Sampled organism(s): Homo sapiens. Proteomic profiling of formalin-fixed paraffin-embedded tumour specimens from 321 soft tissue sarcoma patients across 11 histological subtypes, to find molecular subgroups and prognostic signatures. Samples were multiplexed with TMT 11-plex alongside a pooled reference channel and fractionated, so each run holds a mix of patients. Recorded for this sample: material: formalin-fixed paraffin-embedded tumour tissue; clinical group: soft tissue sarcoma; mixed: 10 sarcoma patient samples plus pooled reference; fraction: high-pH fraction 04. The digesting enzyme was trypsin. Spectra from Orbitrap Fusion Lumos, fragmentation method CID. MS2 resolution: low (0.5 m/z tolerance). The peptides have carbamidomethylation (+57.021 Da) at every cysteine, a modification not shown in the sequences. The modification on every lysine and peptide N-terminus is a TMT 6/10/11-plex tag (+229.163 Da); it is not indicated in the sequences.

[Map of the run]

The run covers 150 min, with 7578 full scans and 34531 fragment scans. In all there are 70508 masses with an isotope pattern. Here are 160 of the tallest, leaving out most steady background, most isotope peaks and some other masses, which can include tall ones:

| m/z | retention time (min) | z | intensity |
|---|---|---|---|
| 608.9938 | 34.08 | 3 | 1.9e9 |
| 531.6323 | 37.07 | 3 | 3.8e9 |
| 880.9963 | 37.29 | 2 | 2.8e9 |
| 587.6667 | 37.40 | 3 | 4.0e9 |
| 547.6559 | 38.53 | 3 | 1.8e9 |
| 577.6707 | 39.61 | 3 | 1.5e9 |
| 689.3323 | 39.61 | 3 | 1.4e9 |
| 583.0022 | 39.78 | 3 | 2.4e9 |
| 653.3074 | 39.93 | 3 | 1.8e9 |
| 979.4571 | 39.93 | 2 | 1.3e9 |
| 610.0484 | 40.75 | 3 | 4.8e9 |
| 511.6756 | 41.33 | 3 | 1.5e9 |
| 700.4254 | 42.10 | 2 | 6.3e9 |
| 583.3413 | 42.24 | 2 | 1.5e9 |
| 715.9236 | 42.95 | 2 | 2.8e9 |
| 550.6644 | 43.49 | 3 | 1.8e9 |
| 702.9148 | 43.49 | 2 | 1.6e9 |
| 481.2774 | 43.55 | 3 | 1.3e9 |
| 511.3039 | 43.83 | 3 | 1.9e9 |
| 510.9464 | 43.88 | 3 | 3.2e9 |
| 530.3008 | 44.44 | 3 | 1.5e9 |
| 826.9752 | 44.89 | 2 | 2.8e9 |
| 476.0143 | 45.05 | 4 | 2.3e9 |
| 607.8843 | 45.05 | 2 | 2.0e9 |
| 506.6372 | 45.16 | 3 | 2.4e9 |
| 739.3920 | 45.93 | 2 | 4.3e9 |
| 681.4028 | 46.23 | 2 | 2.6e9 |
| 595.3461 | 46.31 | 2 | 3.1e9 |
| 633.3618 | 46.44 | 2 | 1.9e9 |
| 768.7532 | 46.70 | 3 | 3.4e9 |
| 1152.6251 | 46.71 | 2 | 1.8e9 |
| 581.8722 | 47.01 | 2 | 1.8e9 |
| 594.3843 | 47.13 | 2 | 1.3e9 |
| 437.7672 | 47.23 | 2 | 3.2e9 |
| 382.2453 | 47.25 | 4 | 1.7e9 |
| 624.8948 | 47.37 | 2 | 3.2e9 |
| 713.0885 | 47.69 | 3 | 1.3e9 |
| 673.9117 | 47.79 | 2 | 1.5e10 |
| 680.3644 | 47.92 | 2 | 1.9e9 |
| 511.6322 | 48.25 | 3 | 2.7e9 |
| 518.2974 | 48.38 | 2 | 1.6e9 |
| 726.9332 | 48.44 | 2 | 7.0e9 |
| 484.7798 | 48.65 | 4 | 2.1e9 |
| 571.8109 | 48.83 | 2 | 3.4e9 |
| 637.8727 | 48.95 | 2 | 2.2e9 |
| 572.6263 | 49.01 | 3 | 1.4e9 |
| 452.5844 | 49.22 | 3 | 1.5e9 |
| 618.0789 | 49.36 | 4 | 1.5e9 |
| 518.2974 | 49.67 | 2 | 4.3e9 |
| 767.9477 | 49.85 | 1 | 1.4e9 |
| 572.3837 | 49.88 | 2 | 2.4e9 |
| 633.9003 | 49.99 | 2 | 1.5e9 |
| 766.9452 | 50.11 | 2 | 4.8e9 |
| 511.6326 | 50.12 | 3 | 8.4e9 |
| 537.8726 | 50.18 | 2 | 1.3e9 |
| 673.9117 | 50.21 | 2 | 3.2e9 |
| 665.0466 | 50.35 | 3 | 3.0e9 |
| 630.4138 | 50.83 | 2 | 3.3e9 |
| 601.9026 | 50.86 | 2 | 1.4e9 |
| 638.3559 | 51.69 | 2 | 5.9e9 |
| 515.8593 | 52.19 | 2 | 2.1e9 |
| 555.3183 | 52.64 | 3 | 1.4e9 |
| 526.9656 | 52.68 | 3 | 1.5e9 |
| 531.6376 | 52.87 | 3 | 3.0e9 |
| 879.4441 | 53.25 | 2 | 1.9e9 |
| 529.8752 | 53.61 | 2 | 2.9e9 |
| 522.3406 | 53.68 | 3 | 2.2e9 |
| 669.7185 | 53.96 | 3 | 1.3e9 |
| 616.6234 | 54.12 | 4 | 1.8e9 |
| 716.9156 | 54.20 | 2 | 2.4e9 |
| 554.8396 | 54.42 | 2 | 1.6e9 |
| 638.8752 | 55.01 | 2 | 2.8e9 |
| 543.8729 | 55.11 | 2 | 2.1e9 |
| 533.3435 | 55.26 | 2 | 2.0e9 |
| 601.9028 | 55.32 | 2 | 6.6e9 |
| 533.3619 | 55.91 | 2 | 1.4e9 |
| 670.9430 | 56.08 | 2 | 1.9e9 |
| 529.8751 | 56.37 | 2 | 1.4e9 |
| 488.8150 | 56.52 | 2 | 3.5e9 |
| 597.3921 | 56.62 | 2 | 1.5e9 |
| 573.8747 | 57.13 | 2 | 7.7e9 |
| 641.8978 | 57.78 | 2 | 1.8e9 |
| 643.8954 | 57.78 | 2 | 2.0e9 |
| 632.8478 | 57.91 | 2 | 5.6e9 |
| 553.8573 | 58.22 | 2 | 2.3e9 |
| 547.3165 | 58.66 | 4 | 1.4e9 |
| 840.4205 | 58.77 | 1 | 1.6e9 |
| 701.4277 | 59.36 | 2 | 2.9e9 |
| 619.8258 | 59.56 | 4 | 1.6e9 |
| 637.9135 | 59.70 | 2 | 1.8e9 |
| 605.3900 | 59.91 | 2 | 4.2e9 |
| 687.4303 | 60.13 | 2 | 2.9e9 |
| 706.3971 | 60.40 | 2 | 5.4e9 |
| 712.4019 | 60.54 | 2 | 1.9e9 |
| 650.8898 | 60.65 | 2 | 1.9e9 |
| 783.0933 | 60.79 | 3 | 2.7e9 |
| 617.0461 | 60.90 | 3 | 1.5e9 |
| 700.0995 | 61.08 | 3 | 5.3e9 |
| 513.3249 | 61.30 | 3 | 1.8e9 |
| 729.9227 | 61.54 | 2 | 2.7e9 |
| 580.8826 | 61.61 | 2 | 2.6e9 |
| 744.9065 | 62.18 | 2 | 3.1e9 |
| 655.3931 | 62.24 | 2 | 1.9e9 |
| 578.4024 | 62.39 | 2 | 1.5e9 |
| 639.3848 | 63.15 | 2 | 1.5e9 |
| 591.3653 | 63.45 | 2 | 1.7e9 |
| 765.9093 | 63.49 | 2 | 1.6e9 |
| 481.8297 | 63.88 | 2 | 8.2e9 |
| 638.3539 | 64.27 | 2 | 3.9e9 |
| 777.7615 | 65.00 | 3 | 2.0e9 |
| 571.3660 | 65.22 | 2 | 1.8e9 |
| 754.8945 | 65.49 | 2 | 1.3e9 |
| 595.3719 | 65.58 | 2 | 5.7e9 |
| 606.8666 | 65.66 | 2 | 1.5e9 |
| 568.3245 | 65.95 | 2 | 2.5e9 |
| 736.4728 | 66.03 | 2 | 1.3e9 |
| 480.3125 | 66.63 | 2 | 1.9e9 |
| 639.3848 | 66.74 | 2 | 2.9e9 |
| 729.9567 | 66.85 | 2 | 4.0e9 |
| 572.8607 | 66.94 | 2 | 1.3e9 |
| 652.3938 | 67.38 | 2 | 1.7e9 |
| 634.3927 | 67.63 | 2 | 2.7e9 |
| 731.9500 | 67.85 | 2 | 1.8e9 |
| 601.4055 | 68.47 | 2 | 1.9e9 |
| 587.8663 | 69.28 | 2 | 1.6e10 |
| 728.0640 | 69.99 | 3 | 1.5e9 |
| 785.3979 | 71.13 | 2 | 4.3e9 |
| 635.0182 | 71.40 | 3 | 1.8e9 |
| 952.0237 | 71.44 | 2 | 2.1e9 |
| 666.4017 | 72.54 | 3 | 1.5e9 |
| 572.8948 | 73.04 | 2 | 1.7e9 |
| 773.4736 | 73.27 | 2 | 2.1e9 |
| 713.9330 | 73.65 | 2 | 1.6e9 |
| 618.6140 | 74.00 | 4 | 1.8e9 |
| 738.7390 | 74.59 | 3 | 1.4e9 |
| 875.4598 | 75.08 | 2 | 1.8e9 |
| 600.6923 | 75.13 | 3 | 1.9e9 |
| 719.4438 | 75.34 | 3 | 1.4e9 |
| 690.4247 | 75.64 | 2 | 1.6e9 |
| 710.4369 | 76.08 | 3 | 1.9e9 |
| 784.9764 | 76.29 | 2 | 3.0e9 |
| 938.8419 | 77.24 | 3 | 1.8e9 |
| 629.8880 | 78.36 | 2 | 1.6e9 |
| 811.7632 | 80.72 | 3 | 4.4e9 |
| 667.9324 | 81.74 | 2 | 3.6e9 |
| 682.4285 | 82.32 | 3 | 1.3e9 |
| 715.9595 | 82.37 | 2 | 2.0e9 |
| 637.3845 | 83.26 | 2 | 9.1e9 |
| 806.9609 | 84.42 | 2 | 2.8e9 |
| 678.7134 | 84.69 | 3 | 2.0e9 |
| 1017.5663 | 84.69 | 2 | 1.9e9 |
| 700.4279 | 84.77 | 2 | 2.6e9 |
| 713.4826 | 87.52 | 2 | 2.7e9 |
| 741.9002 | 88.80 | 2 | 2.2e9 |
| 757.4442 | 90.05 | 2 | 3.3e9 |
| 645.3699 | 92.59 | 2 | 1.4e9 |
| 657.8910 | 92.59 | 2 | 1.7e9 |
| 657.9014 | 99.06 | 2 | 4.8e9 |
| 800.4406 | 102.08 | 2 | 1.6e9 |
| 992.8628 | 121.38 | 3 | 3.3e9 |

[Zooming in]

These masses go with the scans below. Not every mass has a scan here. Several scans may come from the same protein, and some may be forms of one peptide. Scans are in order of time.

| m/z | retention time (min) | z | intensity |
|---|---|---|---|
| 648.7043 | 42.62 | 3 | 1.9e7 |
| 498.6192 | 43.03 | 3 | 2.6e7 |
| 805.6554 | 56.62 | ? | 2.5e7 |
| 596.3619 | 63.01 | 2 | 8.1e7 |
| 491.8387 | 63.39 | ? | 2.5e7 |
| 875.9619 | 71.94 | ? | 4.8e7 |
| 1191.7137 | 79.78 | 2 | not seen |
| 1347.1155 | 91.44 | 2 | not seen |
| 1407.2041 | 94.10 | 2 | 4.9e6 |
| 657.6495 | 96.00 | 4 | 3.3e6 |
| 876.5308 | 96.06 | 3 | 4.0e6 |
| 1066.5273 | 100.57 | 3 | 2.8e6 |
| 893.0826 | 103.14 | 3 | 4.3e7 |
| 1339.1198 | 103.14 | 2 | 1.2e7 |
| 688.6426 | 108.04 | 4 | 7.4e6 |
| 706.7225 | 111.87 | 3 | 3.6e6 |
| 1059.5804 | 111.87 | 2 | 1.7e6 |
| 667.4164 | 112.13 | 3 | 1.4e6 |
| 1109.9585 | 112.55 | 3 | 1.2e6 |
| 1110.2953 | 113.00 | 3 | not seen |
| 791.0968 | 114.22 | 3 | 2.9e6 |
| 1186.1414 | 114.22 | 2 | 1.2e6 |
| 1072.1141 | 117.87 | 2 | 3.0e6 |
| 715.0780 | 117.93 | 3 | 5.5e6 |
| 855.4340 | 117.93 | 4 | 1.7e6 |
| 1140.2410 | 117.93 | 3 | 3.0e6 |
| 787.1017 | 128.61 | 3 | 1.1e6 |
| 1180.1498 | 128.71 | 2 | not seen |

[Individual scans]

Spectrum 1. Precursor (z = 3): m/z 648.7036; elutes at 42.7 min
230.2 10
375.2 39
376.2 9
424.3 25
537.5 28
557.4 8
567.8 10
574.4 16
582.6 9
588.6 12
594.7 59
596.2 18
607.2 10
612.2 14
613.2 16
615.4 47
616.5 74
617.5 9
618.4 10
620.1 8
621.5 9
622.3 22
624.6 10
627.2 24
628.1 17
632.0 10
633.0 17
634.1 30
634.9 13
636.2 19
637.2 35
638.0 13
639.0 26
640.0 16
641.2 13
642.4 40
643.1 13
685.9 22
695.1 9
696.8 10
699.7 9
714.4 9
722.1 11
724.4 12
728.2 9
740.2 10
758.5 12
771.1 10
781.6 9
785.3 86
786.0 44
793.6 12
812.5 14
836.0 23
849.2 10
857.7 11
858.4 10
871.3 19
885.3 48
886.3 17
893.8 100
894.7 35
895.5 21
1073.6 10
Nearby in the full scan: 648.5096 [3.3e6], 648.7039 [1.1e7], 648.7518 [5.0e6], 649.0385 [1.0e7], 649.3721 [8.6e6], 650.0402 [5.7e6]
Fragment assignments:
375.2 → y3
1073.6 → y7
537.5 → y7++
637.2 → y9++
685.9 → y10++
793.6 → y12++
574.4 → b3
758.5 → b5
871.3 → b6
728.2 → b9++
785.3 → b10++
836.0 → b11++
885.3 → b12++
376.2 → y3 iso1
Proposed peptide: EQSPSLPEKDTVR
Certainty: secure
Protein: Heat shock 70 kDa protein 12B (HSPA12B, Q96MM6)

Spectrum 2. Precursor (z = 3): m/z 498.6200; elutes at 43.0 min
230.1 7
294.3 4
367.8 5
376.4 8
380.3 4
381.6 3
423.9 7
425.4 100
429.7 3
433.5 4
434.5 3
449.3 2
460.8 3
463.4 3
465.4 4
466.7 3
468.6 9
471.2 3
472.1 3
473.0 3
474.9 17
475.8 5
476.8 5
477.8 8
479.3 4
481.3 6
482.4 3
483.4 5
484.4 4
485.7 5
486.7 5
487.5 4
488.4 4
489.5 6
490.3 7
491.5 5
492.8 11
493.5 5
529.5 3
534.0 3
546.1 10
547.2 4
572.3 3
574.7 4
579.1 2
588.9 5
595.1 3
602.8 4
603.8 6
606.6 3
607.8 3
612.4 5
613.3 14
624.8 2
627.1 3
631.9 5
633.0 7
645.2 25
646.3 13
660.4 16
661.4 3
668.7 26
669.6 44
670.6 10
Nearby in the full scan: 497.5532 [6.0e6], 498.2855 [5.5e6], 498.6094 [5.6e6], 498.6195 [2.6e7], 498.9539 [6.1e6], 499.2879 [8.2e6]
Fragment assignments:
449.3 → y4
546.1 → y5
645.2 → y6
425.4 → b3++
474.9 → b4++
660.4 → b8++
492.8 → p-H2O+++
547.2 → y5 iso1
646.3 → y6 iso1
Proposed peptide: KFDVPCGGR
Certainty: secure
Protein: Collagen alpha-2(IV) chain (COL4A2, P08572)

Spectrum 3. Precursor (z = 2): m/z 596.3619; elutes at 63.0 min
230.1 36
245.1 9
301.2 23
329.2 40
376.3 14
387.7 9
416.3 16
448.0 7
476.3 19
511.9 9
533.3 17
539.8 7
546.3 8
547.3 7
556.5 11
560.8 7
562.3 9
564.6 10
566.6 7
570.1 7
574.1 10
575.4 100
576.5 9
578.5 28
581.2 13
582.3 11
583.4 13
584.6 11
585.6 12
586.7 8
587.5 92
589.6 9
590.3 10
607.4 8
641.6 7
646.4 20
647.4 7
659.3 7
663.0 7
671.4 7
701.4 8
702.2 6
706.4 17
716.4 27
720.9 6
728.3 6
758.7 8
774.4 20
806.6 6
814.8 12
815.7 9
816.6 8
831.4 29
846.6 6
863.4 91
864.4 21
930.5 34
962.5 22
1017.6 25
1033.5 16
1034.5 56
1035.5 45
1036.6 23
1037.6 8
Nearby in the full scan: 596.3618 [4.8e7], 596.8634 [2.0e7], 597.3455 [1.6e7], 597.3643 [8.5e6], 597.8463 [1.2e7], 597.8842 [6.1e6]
Fragment assignments:
546.3 → y5
659.3 → y6
716.4 → y7
863.4 → y8
329.2 → b1
476.3 → b2
533.3 → b3
646.4 → b4
774.4 → b5
831.4 → b6
930.5 → b7
1017.6 → b8
245.1 → y2-NH3
301.2 → a1
587.5 → p-H2O++
647.4 → b4 iso1
864.4 → y8 iso1
Proposed peptide: VFGLQGVSR
Certainty: secure
Protein: Dihydropyrimidinase-related protein 1 (CRMP1, Q14194)

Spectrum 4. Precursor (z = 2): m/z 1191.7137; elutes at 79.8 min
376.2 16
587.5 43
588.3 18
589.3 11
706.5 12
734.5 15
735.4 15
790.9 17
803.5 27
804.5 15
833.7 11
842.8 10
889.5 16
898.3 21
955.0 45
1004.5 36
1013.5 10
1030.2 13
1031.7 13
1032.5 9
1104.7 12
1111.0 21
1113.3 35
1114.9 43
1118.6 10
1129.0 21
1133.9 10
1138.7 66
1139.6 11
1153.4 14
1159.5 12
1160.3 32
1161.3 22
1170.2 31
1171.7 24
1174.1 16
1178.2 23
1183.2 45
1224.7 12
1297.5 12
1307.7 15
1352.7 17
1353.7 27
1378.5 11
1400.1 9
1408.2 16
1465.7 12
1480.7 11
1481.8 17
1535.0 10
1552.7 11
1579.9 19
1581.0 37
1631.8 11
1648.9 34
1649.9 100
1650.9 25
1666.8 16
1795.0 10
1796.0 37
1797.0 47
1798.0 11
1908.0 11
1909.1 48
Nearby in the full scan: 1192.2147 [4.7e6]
Fragment assignments:
376.2 → y1
1648.9 → y13
1796.0 → y14
587.5 → b1
734.5 → b2
1352.7 → b8
1480.7 → b9
1579.9 → b10
1666.8 → b11
1795.0 → b12
1908.0 → b13
955.0 → b13++
1013.5 → y7-NH3
1631.8 → y13-NH3
1649.9 → b11-NH3
706.5 → a2
803.5 → y5 or a3
1650.9 → b11-NH3 iso1
1797.0 → y14 iso1
Proposed peptide: KFPSGTFEQVSQLVK
Certainty: secure
Protein: Vitamin D-binding protein (GC, P02774)

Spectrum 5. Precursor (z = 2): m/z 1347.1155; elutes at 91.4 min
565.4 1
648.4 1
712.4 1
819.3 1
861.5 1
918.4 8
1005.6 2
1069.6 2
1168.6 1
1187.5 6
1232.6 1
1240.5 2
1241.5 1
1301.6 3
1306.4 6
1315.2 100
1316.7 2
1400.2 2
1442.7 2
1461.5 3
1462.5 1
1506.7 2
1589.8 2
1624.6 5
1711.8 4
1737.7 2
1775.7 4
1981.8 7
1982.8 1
Fragment assignments:
819.3 → y6
918.4 → y7
1187.5 → y10
1301.6 → y11
1461.5 → y12
1624.6 → y13
1737.7 → y14
1981.8 → y16
565.4 → b3
712.4 → b4
1069.6 → b7
1232.6 → b8
1506.7 → b10
1775.7 → b13
1462.5 → y12 iso1
1982.8 → y16 iso1
Proposed peptide: FSTM(+15.99)PFLYCNPGDVCYYASR
Certainty: probable
Protein: Collagen alpha-2(IV) chain (COL4A2, P08572)

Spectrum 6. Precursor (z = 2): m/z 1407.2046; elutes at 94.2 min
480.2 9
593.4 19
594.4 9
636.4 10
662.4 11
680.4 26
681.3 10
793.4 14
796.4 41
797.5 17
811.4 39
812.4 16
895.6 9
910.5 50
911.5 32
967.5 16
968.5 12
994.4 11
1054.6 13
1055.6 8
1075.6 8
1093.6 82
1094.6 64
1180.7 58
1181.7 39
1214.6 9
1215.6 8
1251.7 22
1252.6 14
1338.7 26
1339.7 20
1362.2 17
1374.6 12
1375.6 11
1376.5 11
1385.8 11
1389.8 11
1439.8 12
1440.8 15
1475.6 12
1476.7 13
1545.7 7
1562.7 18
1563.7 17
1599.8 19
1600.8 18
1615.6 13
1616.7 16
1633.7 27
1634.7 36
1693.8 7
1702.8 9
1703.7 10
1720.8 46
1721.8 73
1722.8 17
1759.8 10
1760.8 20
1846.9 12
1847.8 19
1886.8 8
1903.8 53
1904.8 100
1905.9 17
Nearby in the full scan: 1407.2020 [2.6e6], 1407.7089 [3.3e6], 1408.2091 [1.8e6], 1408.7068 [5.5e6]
Fragment assignments:
636.4 → y3
796.4 → y4
895.6 → y5
1093.6 → y7
1180.7 → y8
1251.7 → y9
1338.7 → y10
1439.8 → y11
1599.8 → y12
1759.8 → y13
1846.9 → y14
1903.8 → y15
480.2 → b2
593.4 → b3
680.4 → b4
811.4 → b5
910.5 → b6
967.5 → b7
1054.6 → b8
1214.6 → b9
1374.6 → b10
1475.6 → b11
1562.7 → b12
1633.7 → b13
1720.8 → b14
1075.6 → y7-H2O
1886.8 → y15-NH3
662.4 → b4-H2O
793.4 → b5-H2O
1545.7 → b12-NH3
1702.8 → b14-H2O
594.4 → b3 iso1
681.3 → b4 iso1
797.5 → y4 iso1
812.4 → b5 iso1
911.5 → b6 iso1
968.5 → b7 iso1
1055.6 → b8 iso1
1094.6 → y7 iso1
1181.7 → y8 iso1
1215.6 → b9 iso1
1252.6 → y9 iso1
1339.7 → y10 iso1
1375.6 → b10 iso1
1476.7 → b11 iso1
1563.7 → b12 iso1
1600.8 → y12 iso1
1703.7 → b14-H2O iso1
Proposed peptide: SYLSMVGSCCTSASPTVCFLK
Certainty: secure
Protein: Vitamin D-binding protein (GC, P02774)

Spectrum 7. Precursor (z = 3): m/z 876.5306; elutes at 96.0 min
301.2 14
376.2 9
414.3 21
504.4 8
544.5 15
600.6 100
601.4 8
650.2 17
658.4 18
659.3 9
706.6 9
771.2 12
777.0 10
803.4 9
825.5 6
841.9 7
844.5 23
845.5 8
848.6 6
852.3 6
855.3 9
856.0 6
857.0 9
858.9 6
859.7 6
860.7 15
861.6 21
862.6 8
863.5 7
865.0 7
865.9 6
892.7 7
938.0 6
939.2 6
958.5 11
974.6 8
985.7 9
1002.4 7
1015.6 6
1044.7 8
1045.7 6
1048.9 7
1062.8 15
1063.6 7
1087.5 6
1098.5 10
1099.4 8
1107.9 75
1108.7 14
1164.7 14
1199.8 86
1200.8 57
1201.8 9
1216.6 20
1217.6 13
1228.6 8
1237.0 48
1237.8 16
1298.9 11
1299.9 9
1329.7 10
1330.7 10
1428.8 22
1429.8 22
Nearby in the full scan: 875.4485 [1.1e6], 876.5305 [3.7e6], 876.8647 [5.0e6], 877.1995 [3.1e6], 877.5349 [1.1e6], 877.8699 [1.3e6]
Fragment assignments:
376.2 → y1
504.4 → y3
861.6 → y4
974.6 → y5
1199.8 → y7
600.6 → y7++
1298.9 → y8
650.2 → y8++
771.2 → y10++
892.7 → y12++
985.7 → y13++
1107.9 → y15++
1164.7 → y16++
301.2 → b1
414.3 → b2
658.4 → b4
844.5 → b5
958.5 → b6
1087.5 → b7
544.5 → b7++
1216.6 → b8
1329.7 → b9
1428.8 → b10
1062.8 → b14++
706.6 → y9++ or y14+++
1098.5 → b15++ or y15-H2O++
659.3 → b4 iso1
845.5 → b5 iso1
862.6 → y4 iso1
1200.8 → y7 iso1
1217.6 → b8 iso1
1299.9 → y8 iso1
1330.7 → b9 iso1
1429.8 → b10 iso1
Proposed peptide: ALPFWNEEIVPQIKAGK
Certainty: secure
Protein: Phosphoglycerate mutase 2 (PGAM2, P15259)

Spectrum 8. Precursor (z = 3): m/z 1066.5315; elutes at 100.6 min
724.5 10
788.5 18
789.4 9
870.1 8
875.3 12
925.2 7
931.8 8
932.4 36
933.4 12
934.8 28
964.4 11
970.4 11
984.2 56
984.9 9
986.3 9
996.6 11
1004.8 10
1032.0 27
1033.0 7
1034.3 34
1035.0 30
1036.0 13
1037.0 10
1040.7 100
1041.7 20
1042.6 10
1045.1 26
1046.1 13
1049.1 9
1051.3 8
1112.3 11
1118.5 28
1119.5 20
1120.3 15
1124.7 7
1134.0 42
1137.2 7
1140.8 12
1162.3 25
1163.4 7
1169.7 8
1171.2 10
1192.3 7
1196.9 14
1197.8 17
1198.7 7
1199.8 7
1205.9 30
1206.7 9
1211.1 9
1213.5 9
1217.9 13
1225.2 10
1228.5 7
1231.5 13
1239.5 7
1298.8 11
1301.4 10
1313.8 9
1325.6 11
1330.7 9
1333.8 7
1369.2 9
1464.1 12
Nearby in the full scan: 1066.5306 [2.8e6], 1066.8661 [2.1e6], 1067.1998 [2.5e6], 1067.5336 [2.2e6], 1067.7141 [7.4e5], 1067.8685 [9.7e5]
Fragment assignments:
788.5 → y8
875.3 → y9
932.4 → y10
1118.5 → y11
1231.5 → y12
1330.7 → y13
724.5 → b12++
870.1 → b14++
934.8 → b15++
984.2 → b16++
1040.7 → b17++
1134.0 → b18++
1162.3 → b19++
1369.2 → b24++
1124.7 → b18-H2O++
1205.9 → b20++ or y23++
789.4 → y8 iso1
933.4 → y10 iso1
1119.5 → y11 iso1
Proposed peptide: FSSHVGGTLGQFYQEVLWGSPAASDDGR
Certainty: probable
Protein: Inter-alpha-trypsin inhibitor heavy chain H4 (ITIH4, Q14624)

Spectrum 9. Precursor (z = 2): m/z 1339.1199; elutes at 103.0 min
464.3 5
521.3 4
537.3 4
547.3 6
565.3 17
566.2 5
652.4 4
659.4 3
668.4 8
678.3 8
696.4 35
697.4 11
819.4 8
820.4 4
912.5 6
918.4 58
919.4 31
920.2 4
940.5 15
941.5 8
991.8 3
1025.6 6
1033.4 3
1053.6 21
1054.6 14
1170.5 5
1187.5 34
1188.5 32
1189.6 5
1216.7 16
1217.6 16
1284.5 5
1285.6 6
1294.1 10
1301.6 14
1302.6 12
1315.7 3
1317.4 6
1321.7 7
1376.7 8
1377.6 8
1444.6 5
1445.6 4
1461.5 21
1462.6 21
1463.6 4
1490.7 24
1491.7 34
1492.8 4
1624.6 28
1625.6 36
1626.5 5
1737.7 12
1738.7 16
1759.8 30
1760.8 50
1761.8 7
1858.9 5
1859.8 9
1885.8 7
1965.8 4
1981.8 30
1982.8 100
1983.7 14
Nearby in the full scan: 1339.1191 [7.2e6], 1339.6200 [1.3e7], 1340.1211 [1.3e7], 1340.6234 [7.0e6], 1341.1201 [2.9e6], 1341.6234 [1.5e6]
Against scan 5, the neutral mass is about 15.99 Da lighter. The peaks in common include that scan's y6, y7, y10, y11, y12, y13, y14 and y16. Moved by the same mass: scan 5's b4 to 696.4, b7 to 1053.6, b8 to 1216.7, b10 to 1490.7, b13 to 1759.8.
Fragment assignments:
659.4 → y5
819.4 → y6
918.4 → y7
1033.4 → y8
1187.5 → y10
1301.6 → y11
1461.5 → y12
1624.6 → y13
1737.7 → y14
1981.8 → y16
464.3 → b2
565.3 → b3
696.4 → b4
940.5 → b6
1053.6 → b7
1216.7 → b8
1376.7 → b9
1490.7 → b10
1759.8 → b13
1858.9 → b14
1170.5 → y10-NH3
1284.5 → y11-NH3
1444.6 → y12-NH3
547.3 → b3-H2O
678.3 → b4-H2O
537.3 → a3
668.4 → a4
912.5 → a6
1025.6 → a7
566.2 → b3 iso1
697.4 → b4 iso1
820.4 → y6 iso1
919.4 → y7 iso1
941.5 → b6 iso1
1054.6 → b7 iso1
1188.5 → y10 iso1
1302.6 → y11 iso1
1377.6 → b9 iso1
1445.6 → y12-NH3 iso1
1738.7 → y14 iso1
Proposed peptide: FSTMPFLYCNPGDVCYYASR
Certainty: secure
Protein: Collagen alpha-2(IV) chain (COL4A2, P08572)

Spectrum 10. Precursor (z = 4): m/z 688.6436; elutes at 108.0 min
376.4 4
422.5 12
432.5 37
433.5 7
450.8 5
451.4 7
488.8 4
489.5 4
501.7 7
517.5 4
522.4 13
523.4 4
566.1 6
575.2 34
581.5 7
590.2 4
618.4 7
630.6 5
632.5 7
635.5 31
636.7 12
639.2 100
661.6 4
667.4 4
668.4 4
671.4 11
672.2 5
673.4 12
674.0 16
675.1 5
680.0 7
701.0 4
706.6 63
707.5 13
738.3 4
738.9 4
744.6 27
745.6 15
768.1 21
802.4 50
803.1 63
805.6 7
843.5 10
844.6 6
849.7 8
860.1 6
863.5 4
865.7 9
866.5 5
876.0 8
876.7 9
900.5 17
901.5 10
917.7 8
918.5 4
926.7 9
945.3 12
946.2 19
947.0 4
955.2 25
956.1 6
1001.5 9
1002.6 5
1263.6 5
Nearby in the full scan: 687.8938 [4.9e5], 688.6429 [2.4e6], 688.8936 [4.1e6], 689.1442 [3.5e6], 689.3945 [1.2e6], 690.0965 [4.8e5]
Fragment assignments: no ion series assigned
Proposed peptide: no reliable match

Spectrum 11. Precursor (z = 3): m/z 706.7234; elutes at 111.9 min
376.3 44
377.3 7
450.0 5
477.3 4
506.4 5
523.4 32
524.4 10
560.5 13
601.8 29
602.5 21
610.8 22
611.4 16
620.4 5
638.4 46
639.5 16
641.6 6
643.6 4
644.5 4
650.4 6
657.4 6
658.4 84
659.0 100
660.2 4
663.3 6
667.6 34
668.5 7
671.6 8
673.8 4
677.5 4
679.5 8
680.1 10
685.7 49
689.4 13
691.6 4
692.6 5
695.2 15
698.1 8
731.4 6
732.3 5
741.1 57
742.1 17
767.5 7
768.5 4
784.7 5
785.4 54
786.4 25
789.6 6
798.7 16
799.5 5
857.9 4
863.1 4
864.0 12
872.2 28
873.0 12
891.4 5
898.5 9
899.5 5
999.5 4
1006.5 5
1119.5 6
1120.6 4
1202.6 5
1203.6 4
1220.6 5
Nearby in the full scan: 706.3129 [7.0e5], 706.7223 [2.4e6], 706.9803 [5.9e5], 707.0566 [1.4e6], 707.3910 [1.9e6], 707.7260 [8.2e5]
Fragment assignments:
376.3 → y1
523.4 → y2
638.4 → y3
785.4 → y4
898.5 → y5
999.5 → y6
731.4 → b5
891.4 → b6
1006.5 → b7
1119.5 → b8
560.5 → b8++
1220.6 → b9
610.8 → b9++
667.6 → b10++
741.1 → b11++
798.7 → b12++
872.2 → b13++
620.4 → y3-H2O
767.5 → y4-H2O
601.8 → b9-H2O++
658.4 → b10-H2O++
377.3 → y1 iso1
524.4 → y2 iso1
639.5 → y3 iso1
786.4 → y4 iso1
899.5 → y5 iso1
1120.6 → b8 iso1
Proposed peptide: YLGPACDLTLFDFK
Certainty: secure
Protein: Methyl-CpG-binding domain protein 1 (MBD1, Q9UIS9)

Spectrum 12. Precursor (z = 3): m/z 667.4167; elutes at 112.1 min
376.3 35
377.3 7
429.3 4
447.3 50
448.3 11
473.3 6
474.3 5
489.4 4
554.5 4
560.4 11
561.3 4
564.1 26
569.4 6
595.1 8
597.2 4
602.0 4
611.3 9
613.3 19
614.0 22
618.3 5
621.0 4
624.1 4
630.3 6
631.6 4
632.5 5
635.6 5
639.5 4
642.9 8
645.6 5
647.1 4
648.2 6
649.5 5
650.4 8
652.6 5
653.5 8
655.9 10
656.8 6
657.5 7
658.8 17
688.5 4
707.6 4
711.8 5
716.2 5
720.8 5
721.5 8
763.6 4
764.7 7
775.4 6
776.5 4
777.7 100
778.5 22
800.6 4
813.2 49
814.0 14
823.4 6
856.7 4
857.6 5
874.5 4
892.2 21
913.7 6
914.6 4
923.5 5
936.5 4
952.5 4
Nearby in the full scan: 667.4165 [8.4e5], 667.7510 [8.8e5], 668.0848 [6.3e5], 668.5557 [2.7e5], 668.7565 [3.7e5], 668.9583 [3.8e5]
Fragment assignments:
376.3 → y1
447.3 → y2
560.4 → y3
688.5 → y4
775.4 → y5
874.5 → y6
800.6 → b5
913.7 → b6
564.1 → b8++
613.3 → b9++
777.7 → b12++
813.2 → b13++
377.3 → y1 iso1
448.3 → y2 iso1
561.3 → y3 iso1
776.5 → y5 iso1
914.6 → b6 iso1
Proposed peptide: ESQLLLNVVSQLAK
Certainty: secure
Protein: Mitochondrial ribonuclease P catalytic subunit (PRORP, O15091)

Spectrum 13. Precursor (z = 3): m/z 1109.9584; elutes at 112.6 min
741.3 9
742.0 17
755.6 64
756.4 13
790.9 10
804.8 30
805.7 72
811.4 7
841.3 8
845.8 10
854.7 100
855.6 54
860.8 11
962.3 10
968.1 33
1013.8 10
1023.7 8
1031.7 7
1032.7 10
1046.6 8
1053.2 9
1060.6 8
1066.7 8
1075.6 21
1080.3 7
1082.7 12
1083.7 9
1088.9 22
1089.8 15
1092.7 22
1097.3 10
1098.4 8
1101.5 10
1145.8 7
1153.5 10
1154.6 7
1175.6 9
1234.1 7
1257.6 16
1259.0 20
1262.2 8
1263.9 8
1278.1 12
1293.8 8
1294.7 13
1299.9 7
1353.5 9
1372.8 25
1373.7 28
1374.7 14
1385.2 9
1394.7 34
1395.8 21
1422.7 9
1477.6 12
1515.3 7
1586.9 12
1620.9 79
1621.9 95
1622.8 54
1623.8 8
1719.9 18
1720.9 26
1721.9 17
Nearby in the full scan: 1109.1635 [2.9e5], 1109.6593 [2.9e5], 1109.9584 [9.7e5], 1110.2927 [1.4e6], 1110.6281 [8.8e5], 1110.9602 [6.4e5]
Fragment assignments:
1066.7 → y7
1394.7 → y11
1620.9 → y13
811.4 → y13++
1719.9 → y14
860.8 → y14++
1092.7 → y18++
1422.7 → y25++
1031.7 → b9
1257.6 → b11
755.6 → b13++
854.7 → b15++
1372.8 → b12 or y24++
1395.8 → y11 iso1
1621.9 → y13 iso1
Proposed peptide: AALVGGTTMIIDHVVPEPGSSLLTSFEK
Certainty: probable
Protein: Dihydropyrimidinase-related protein 1 (CRMP1, Q14194)

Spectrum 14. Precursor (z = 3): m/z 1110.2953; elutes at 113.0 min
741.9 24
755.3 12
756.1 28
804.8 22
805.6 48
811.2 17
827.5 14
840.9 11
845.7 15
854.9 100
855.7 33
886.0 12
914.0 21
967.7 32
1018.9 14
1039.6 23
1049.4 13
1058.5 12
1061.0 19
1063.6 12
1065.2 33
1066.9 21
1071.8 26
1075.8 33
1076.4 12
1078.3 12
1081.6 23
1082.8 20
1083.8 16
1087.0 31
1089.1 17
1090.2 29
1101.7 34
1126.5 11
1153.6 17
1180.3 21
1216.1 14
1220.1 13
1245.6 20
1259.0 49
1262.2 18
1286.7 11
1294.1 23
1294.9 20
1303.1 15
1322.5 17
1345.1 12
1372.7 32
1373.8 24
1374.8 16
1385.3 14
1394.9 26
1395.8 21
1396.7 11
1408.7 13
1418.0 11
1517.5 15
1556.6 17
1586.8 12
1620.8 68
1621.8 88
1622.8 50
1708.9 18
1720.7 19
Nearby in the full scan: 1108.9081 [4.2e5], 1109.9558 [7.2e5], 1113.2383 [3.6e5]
Fragment assignments: no ion series assigned
Proposed peptide: no reliable match

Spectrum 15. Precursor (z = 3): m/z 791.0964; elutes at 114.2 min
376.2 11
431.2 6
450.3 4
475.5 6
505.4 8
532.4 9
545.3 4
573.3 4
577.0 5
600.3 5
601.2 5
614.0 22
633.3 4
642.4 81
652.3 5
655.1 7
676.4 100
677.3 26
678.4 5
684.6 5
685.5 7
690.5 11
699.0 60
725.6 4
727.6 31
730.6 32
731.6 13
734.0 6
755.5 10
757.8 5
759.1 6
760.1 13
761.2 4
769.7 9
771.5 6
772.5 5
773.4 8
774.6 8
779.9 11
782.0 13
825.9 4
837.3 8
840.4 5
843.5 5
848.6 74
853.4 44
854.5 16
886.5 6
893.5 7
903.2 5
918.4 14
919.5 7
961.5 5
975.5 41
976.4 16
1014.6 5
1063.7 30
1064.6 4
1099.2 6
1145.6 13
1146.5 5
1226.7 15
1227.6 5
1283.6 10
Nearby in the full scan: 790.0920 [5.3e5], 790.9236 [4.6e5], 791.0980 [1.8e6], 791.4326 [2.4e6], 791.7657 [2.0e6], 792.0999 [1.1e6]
Fragment assignments:
450.3 → y4
676.4 → y6
918.4 → y8
975.5 → y9
1145.6 → y11
573.3 → y11++
760.1 → y14++
853.4 → b5
532.4 → b7++
1226.7 → b8
614.0 → b8++
1283.6 → b9
642.4 → b9++
699.0 → b10++
727.6 → b11++
848.6 → b13++
961.5 → b15++
1099.2 → b18++
376.2 → y3-NH3
771.5 → y7-H2O
633.3 → b9-H2O++
1063.7 → b7 or b17++
677.3 → y6 iso1
854.5 → b5 iso1
919.5 → y8 iso1
976.4 → y9 iso1
1146.5 → y11 iso1
1227.6 → b8 iso1
Proposed peptide: SPYLYPLYGLGELPQ(+0.98)GFAR
Certainty: secure
Protein: Rab GDP dissociation inhibitor beta (GDI2, P50395) (or a close relative)

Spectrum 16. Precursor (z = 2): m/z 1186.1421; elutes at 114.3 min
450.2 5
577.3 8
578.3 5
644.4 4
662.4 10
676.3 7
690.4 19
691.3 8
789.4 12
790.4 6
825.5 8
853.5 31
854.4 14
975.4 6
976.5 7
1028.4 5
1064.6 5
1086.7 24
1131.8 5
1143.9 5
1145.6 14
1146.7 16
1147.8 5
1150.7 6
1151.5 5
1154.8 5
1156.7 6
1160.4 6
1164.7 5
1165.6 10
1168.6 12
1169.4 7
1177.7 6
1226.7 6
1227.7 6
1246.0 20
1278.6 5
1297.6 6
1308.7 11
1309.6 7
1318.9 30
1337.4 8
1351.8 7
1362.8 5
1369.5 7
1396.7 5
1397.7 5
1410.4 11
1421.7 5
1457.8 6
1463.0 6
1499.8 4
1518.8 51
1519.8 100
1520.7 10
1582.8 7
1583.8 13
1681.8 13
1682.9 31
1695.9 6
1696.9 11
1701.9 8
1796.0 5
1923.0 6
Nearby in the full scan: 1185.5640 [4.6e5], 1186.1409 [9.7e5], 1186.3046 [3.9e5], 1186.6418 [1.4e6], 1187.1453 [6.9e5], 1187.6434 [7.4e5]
Same neutral mass as scan 15, at another charge and at about the same time. Shared peaks include that scan's b5, b8, y4, y6, y9 and y11.
Fragment assignments:
450.2 → y4
676.3 → y6
789.4 → y7
975.4 → y9
1145.6 → y11
1308.7 → y12
1421.7 → y13
1518.8 → y14
1681.8 → y15
577.3 → b3
690.4 → b4
853.5 → b5
1226.7 → b8
1396.7 → b10
1582.8 → b12
1695.9 → b13
662.4 → a4
825.5 → a5
691.3 → b4 iso1
790.4 → y7 iso1
854.4 → b5 iso1
1227.7 → b8 iso1
1309.6 → y12 iso1
Proposed peptide: SPYLYPLYGLGELPQ(+0.98)GFAR
Certainty: probable
Protein: Rab GDP dissociation inhibitor beta (GDI2, P50395) (or a close relative)

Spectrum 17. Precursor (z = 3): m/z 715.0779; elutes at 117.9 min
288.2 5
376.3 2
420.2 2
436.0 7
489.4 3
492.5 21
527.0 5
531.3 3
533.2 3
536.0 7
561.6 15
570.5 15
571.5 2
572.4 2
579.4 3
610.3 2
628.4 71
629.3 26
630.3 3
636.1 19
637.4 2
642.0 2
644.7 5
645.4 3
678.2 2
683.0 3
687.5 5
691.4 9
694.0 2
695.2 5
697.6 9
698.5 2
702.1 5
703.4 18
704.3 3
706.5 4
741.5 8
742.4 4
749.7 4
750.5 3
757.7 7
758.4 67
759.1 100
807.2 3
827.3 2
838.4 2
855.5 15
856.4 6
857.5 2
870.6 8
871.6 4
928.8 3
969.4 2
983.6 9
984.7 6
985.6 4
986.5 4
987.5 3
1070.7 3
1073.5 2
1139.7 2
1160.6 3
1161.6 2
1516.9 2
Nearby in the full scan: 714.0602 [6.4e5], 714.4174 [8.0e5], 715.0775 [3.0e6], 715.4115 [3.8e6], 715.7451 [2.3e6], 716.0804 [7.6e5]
Fragment assignments:
288.2 → y2
531.3 → y5
628.4 → y6
741.5 → y7
855.5 → y8
1073.5 → y10
1160.6 → y11
637.4 → y12++
870.6 → b6
983.6 → b7
492.5 → b7++
1070.7 → b8
579.4 → b9++
702.1 → b11++
758.4 → b12++
807.2 → b13++
928.8 → b16++
610.3 → y6-H2O
838.4 → y8-NH3
1139.7 → b9-H2O
570.5 → b9-H2O++
636.1 → b10-H2O++
629.3 → y6 iso1
742.4 → y7 iso1
856.4 → y8 iso1
871.6 → b6 iso1
984.7 → b7 iso1
1161.6 → y11 iso1
Proposed peptide: LDSVLLLSSMNLPGGELR
Certainty: secure
Protein: Exosome complex component RRP4 (EXOSC2, Q13868)

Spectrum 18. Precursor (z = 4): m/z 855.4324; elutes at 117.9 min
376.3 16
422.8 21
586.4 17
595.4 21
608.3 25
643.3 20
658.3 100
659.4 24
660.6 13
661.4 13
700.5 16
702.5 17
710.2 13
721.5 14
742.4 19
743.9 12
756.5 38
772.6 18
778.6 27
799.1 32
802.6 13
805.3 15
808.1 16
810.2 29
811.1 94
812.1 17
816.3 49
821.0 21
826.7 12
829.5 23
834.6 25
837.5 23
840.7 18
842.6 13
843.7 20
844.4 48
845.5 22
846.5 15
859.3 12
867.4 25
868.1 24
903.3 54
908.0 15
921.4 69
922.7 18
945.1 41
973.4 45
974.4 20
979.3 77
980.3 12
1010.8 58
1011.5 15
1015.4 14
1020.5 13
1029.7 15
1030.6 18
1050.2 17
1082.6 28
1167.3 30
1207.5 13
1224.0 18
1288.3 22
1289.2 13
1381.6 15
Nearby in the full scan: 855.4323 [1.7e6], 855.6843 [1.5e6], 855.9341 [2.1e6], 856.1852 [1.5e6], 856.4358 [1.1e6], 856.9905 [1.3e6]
Fragment assignments:
658.3 → y5
844.4 → y6
422.8 → y6++
973.4 → y7
700.5 → y11++
743.9 → y12++
808.1 → y13++
843.7 → y14++
1050.2 → y18++
1207.5 → b9
811.1 → b13++
867.4 → b14++
903.3 → b15++
1010.8 → b17++
1167.3 → b20++
1224.0 → b21++
1288.3 → b22++
1381.6 → b23++ or y11-H2O
659.4 → y5 iso1
845.5 → y6 iso1
974.4 → y7 iso1
Proposed peptide: GM(+15.99)DLEETSVLTQALAQSGQQLEWPEAWR
Certainty: probable
Protein: Thymidine phosphorylase (TYMP, P19971)

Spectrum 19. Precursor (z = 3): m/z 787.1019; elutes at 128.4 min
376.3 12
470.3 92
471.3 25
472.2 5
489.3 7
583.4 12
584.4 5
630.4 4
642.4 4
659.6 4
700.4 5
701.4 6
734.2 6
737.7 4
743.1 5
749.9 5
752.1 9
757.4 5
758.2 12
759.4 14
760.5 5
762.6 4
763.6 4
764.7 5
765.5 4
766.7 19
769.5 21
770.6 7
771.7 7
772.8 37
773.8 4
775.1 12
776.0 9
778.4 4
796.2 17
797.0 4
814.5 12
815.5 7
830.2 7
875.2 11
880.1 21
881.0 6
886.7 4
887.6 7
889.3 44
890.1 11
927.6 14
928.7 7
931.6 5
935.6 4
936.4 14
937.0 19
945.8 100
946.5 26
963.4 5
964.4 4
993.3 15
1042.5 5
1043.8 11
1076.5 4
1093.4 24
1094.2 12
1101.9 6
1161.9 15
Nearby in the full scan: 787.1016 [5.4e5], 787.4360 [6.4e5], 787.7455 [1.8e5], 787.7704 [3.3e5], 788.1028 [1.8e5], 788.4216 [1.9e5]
Fragment assignments:
470.3 → y4
583.4 → y5
769.5 → y6
659.6 → y11++
630.4 → b3
701.4 → b4
814.5 → b5
927.6 → b6
796.2 → b12++
889.3 → b13++
945.8 → b14++
1043.8 → b16++
1093.4 → b17++
880.1 → b13-H2O++
936.4 → b14-H2O++
471.3 → y4 iso1
584.4 → y5 iso1
770.6 → y6 iso1
815.5 → b5 iso1
928.7 → b6 iso1
Proposed peptide: TLWAILDGTDQM(+15.99)WLPVVR
Certainty: probable
Protein: Phosphoglycerate mutase 2 (PGAM2, P15259)

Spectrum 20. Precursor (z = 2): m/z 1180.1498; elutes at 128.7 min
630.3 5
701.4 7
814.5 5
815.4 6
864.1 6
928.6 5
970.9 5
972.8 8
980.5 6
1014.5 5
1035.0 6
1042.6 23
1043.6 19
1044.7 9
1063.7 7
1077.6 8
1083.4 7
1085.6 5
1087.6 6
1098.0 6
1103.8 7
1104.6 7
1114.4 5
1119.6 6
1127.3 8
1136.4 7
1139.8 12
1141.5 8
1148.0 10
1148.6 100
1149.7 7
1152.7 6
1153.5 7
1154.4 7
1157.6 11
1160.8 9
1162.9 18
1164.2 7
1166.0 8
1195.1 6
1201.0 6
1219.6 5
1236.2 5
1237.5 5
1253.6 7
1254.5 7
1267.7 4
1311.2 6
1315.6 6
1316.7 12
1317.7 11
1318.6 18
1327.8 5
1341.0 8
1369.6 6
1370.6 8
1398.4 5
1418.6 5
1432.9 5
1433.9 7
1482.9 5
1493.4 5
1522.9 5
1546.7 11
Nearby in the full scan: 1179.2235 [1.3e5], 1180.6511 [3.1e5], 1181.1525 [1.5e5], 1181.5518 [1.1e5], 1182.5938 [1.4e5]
Same neutral mass as scan 19, at another charge and at about the same time. The peaks in common include that scan's b3, b4 and b5.
Fragment assignments:
630.3 → b3
701.4 → b4
814.5 → b5
1042.6 → b7
1315.6 → b10
1141.5 → y9-H2O
1043.6 → b7 iso1
Proposed peptide: TLWAILDGTDQM(+15.99)WLPVVR
Certainty: probable
Protein: Phosphoglycerate mutase 2 (PGAM2, P15259)

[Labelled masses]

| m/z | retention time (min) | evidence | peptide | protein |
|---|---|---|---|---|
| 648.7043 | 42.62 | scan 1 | EQSPSLPEKDTVR | HSPA12B |
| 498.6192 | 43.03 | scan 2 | KFDVPCGGR | COL4A2 |
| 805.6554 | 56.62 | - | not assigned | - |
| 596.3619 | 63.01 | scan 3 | VFGLQGVSR | CRMP1 |
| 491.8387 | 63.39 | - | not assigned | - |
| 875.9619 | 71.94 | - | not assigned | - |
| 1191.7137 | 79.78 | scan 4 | KFPSGTFEQVSQLVK | GC |
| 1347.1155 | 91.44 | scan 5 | FSTM(+15.99)PFLYCNPGDVCYYASR | COL4A2 |
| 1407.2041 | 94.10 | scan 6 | SYLSMVGSCCTSASPTVCFLK | GC |
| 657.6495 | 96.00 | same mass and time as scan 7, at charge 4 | ALPFWNEEIVPQIKAGK | PGAM2 |
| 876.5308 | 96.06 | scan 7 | ALPFWNEEIVPQIKAGK | PGAM2 |
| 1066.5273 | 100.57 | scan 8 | FSSHVGGTLGQFYQEVLWGSPAASDDGR | ITIH4 |
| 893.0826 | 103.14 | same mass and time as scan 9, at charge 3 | FSTMPFLYCNPGDVCYYASR | COL4A2 |
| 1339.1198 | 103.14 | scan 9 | FSTMPFLYCNPGDVCYYASR | COL4A2 |
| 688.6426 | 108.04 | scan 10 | not assigned | - |
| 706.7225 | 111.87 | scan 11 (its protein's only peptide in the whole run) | YLGPACDLTLFDFK | MBD1 (rests on one peptide) |
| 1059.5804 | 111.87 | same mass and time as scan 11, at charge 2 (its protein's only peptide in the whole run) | YLGPACDLTLFDFK | MBD1 (rests on one peptide) |
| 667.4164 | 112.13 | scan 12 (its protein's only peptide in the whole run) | ESQLLLNVVSQLAK | PRORP (rests on one peptide) |
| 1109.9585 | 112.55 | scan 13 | AALVGGTTMIIDHVVPEPGSSLLTSFEK | CRMP1 |
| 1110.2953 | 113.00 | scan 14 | not assigned | - |
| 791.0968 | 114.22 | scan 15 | SPYLYPLYGLGELPQ(+0.98)GFAR | GDI2 (or a close relative) |
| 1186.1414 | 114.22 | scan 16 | SPYLYPLYGLGELPQ(+0.98)GFAR | GDI2 (or a close relative) |
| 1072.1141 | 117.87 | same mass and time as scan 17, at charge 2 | LDSVLLLSSMNLPGGELR | EXOSC2 |
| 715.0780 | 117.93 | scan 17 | LDSVLLLSSMNLPGGELR | EXOSC2 |
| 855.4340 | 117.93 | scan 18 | GM(+15.99)DLEETSVLTQALAQSGQQLEWPEAWR | TYMP |
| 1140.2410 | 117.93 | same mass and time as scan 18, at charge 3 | GM(+15.99)DLEETSVLTQALAQSGQQLEWPEAWR | TYMP |
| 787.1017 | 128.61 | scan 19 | TLWAILDGTDQM(+15.99)WLPVVR | PGAM2 |
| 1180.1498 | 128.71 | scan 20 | TLWAILDGTDQM(+15.99)WLPVVR | PGAM2 |

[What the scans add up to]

- Scans 2, 5 and 9: 2 peptides of Collagen alpha-2(IV) chain (COL4A2, P08572). These scans cover residues 37-45 and 1541-1560 of its 1712 residues.
- Scans 3 and 13: 2 peptides of Dihydropyrimidinase-related protein 1 (CRMP1, Q14194). These scans cover residues 95-122 and 488-496 of its 572 residues.
- Scans 4 and 6: 2 peptides of Vitamin D-binding protein (GC, P02774). These scans cover residues 51-65 and 181-201 of its 474 residues.
- Scans 7, 19 and 20: 2 peptides of Phosphoglycerate mutase 2 (PGAM2, P15259). These scans cover residues 66-83 and 163-179 of its 253 residues.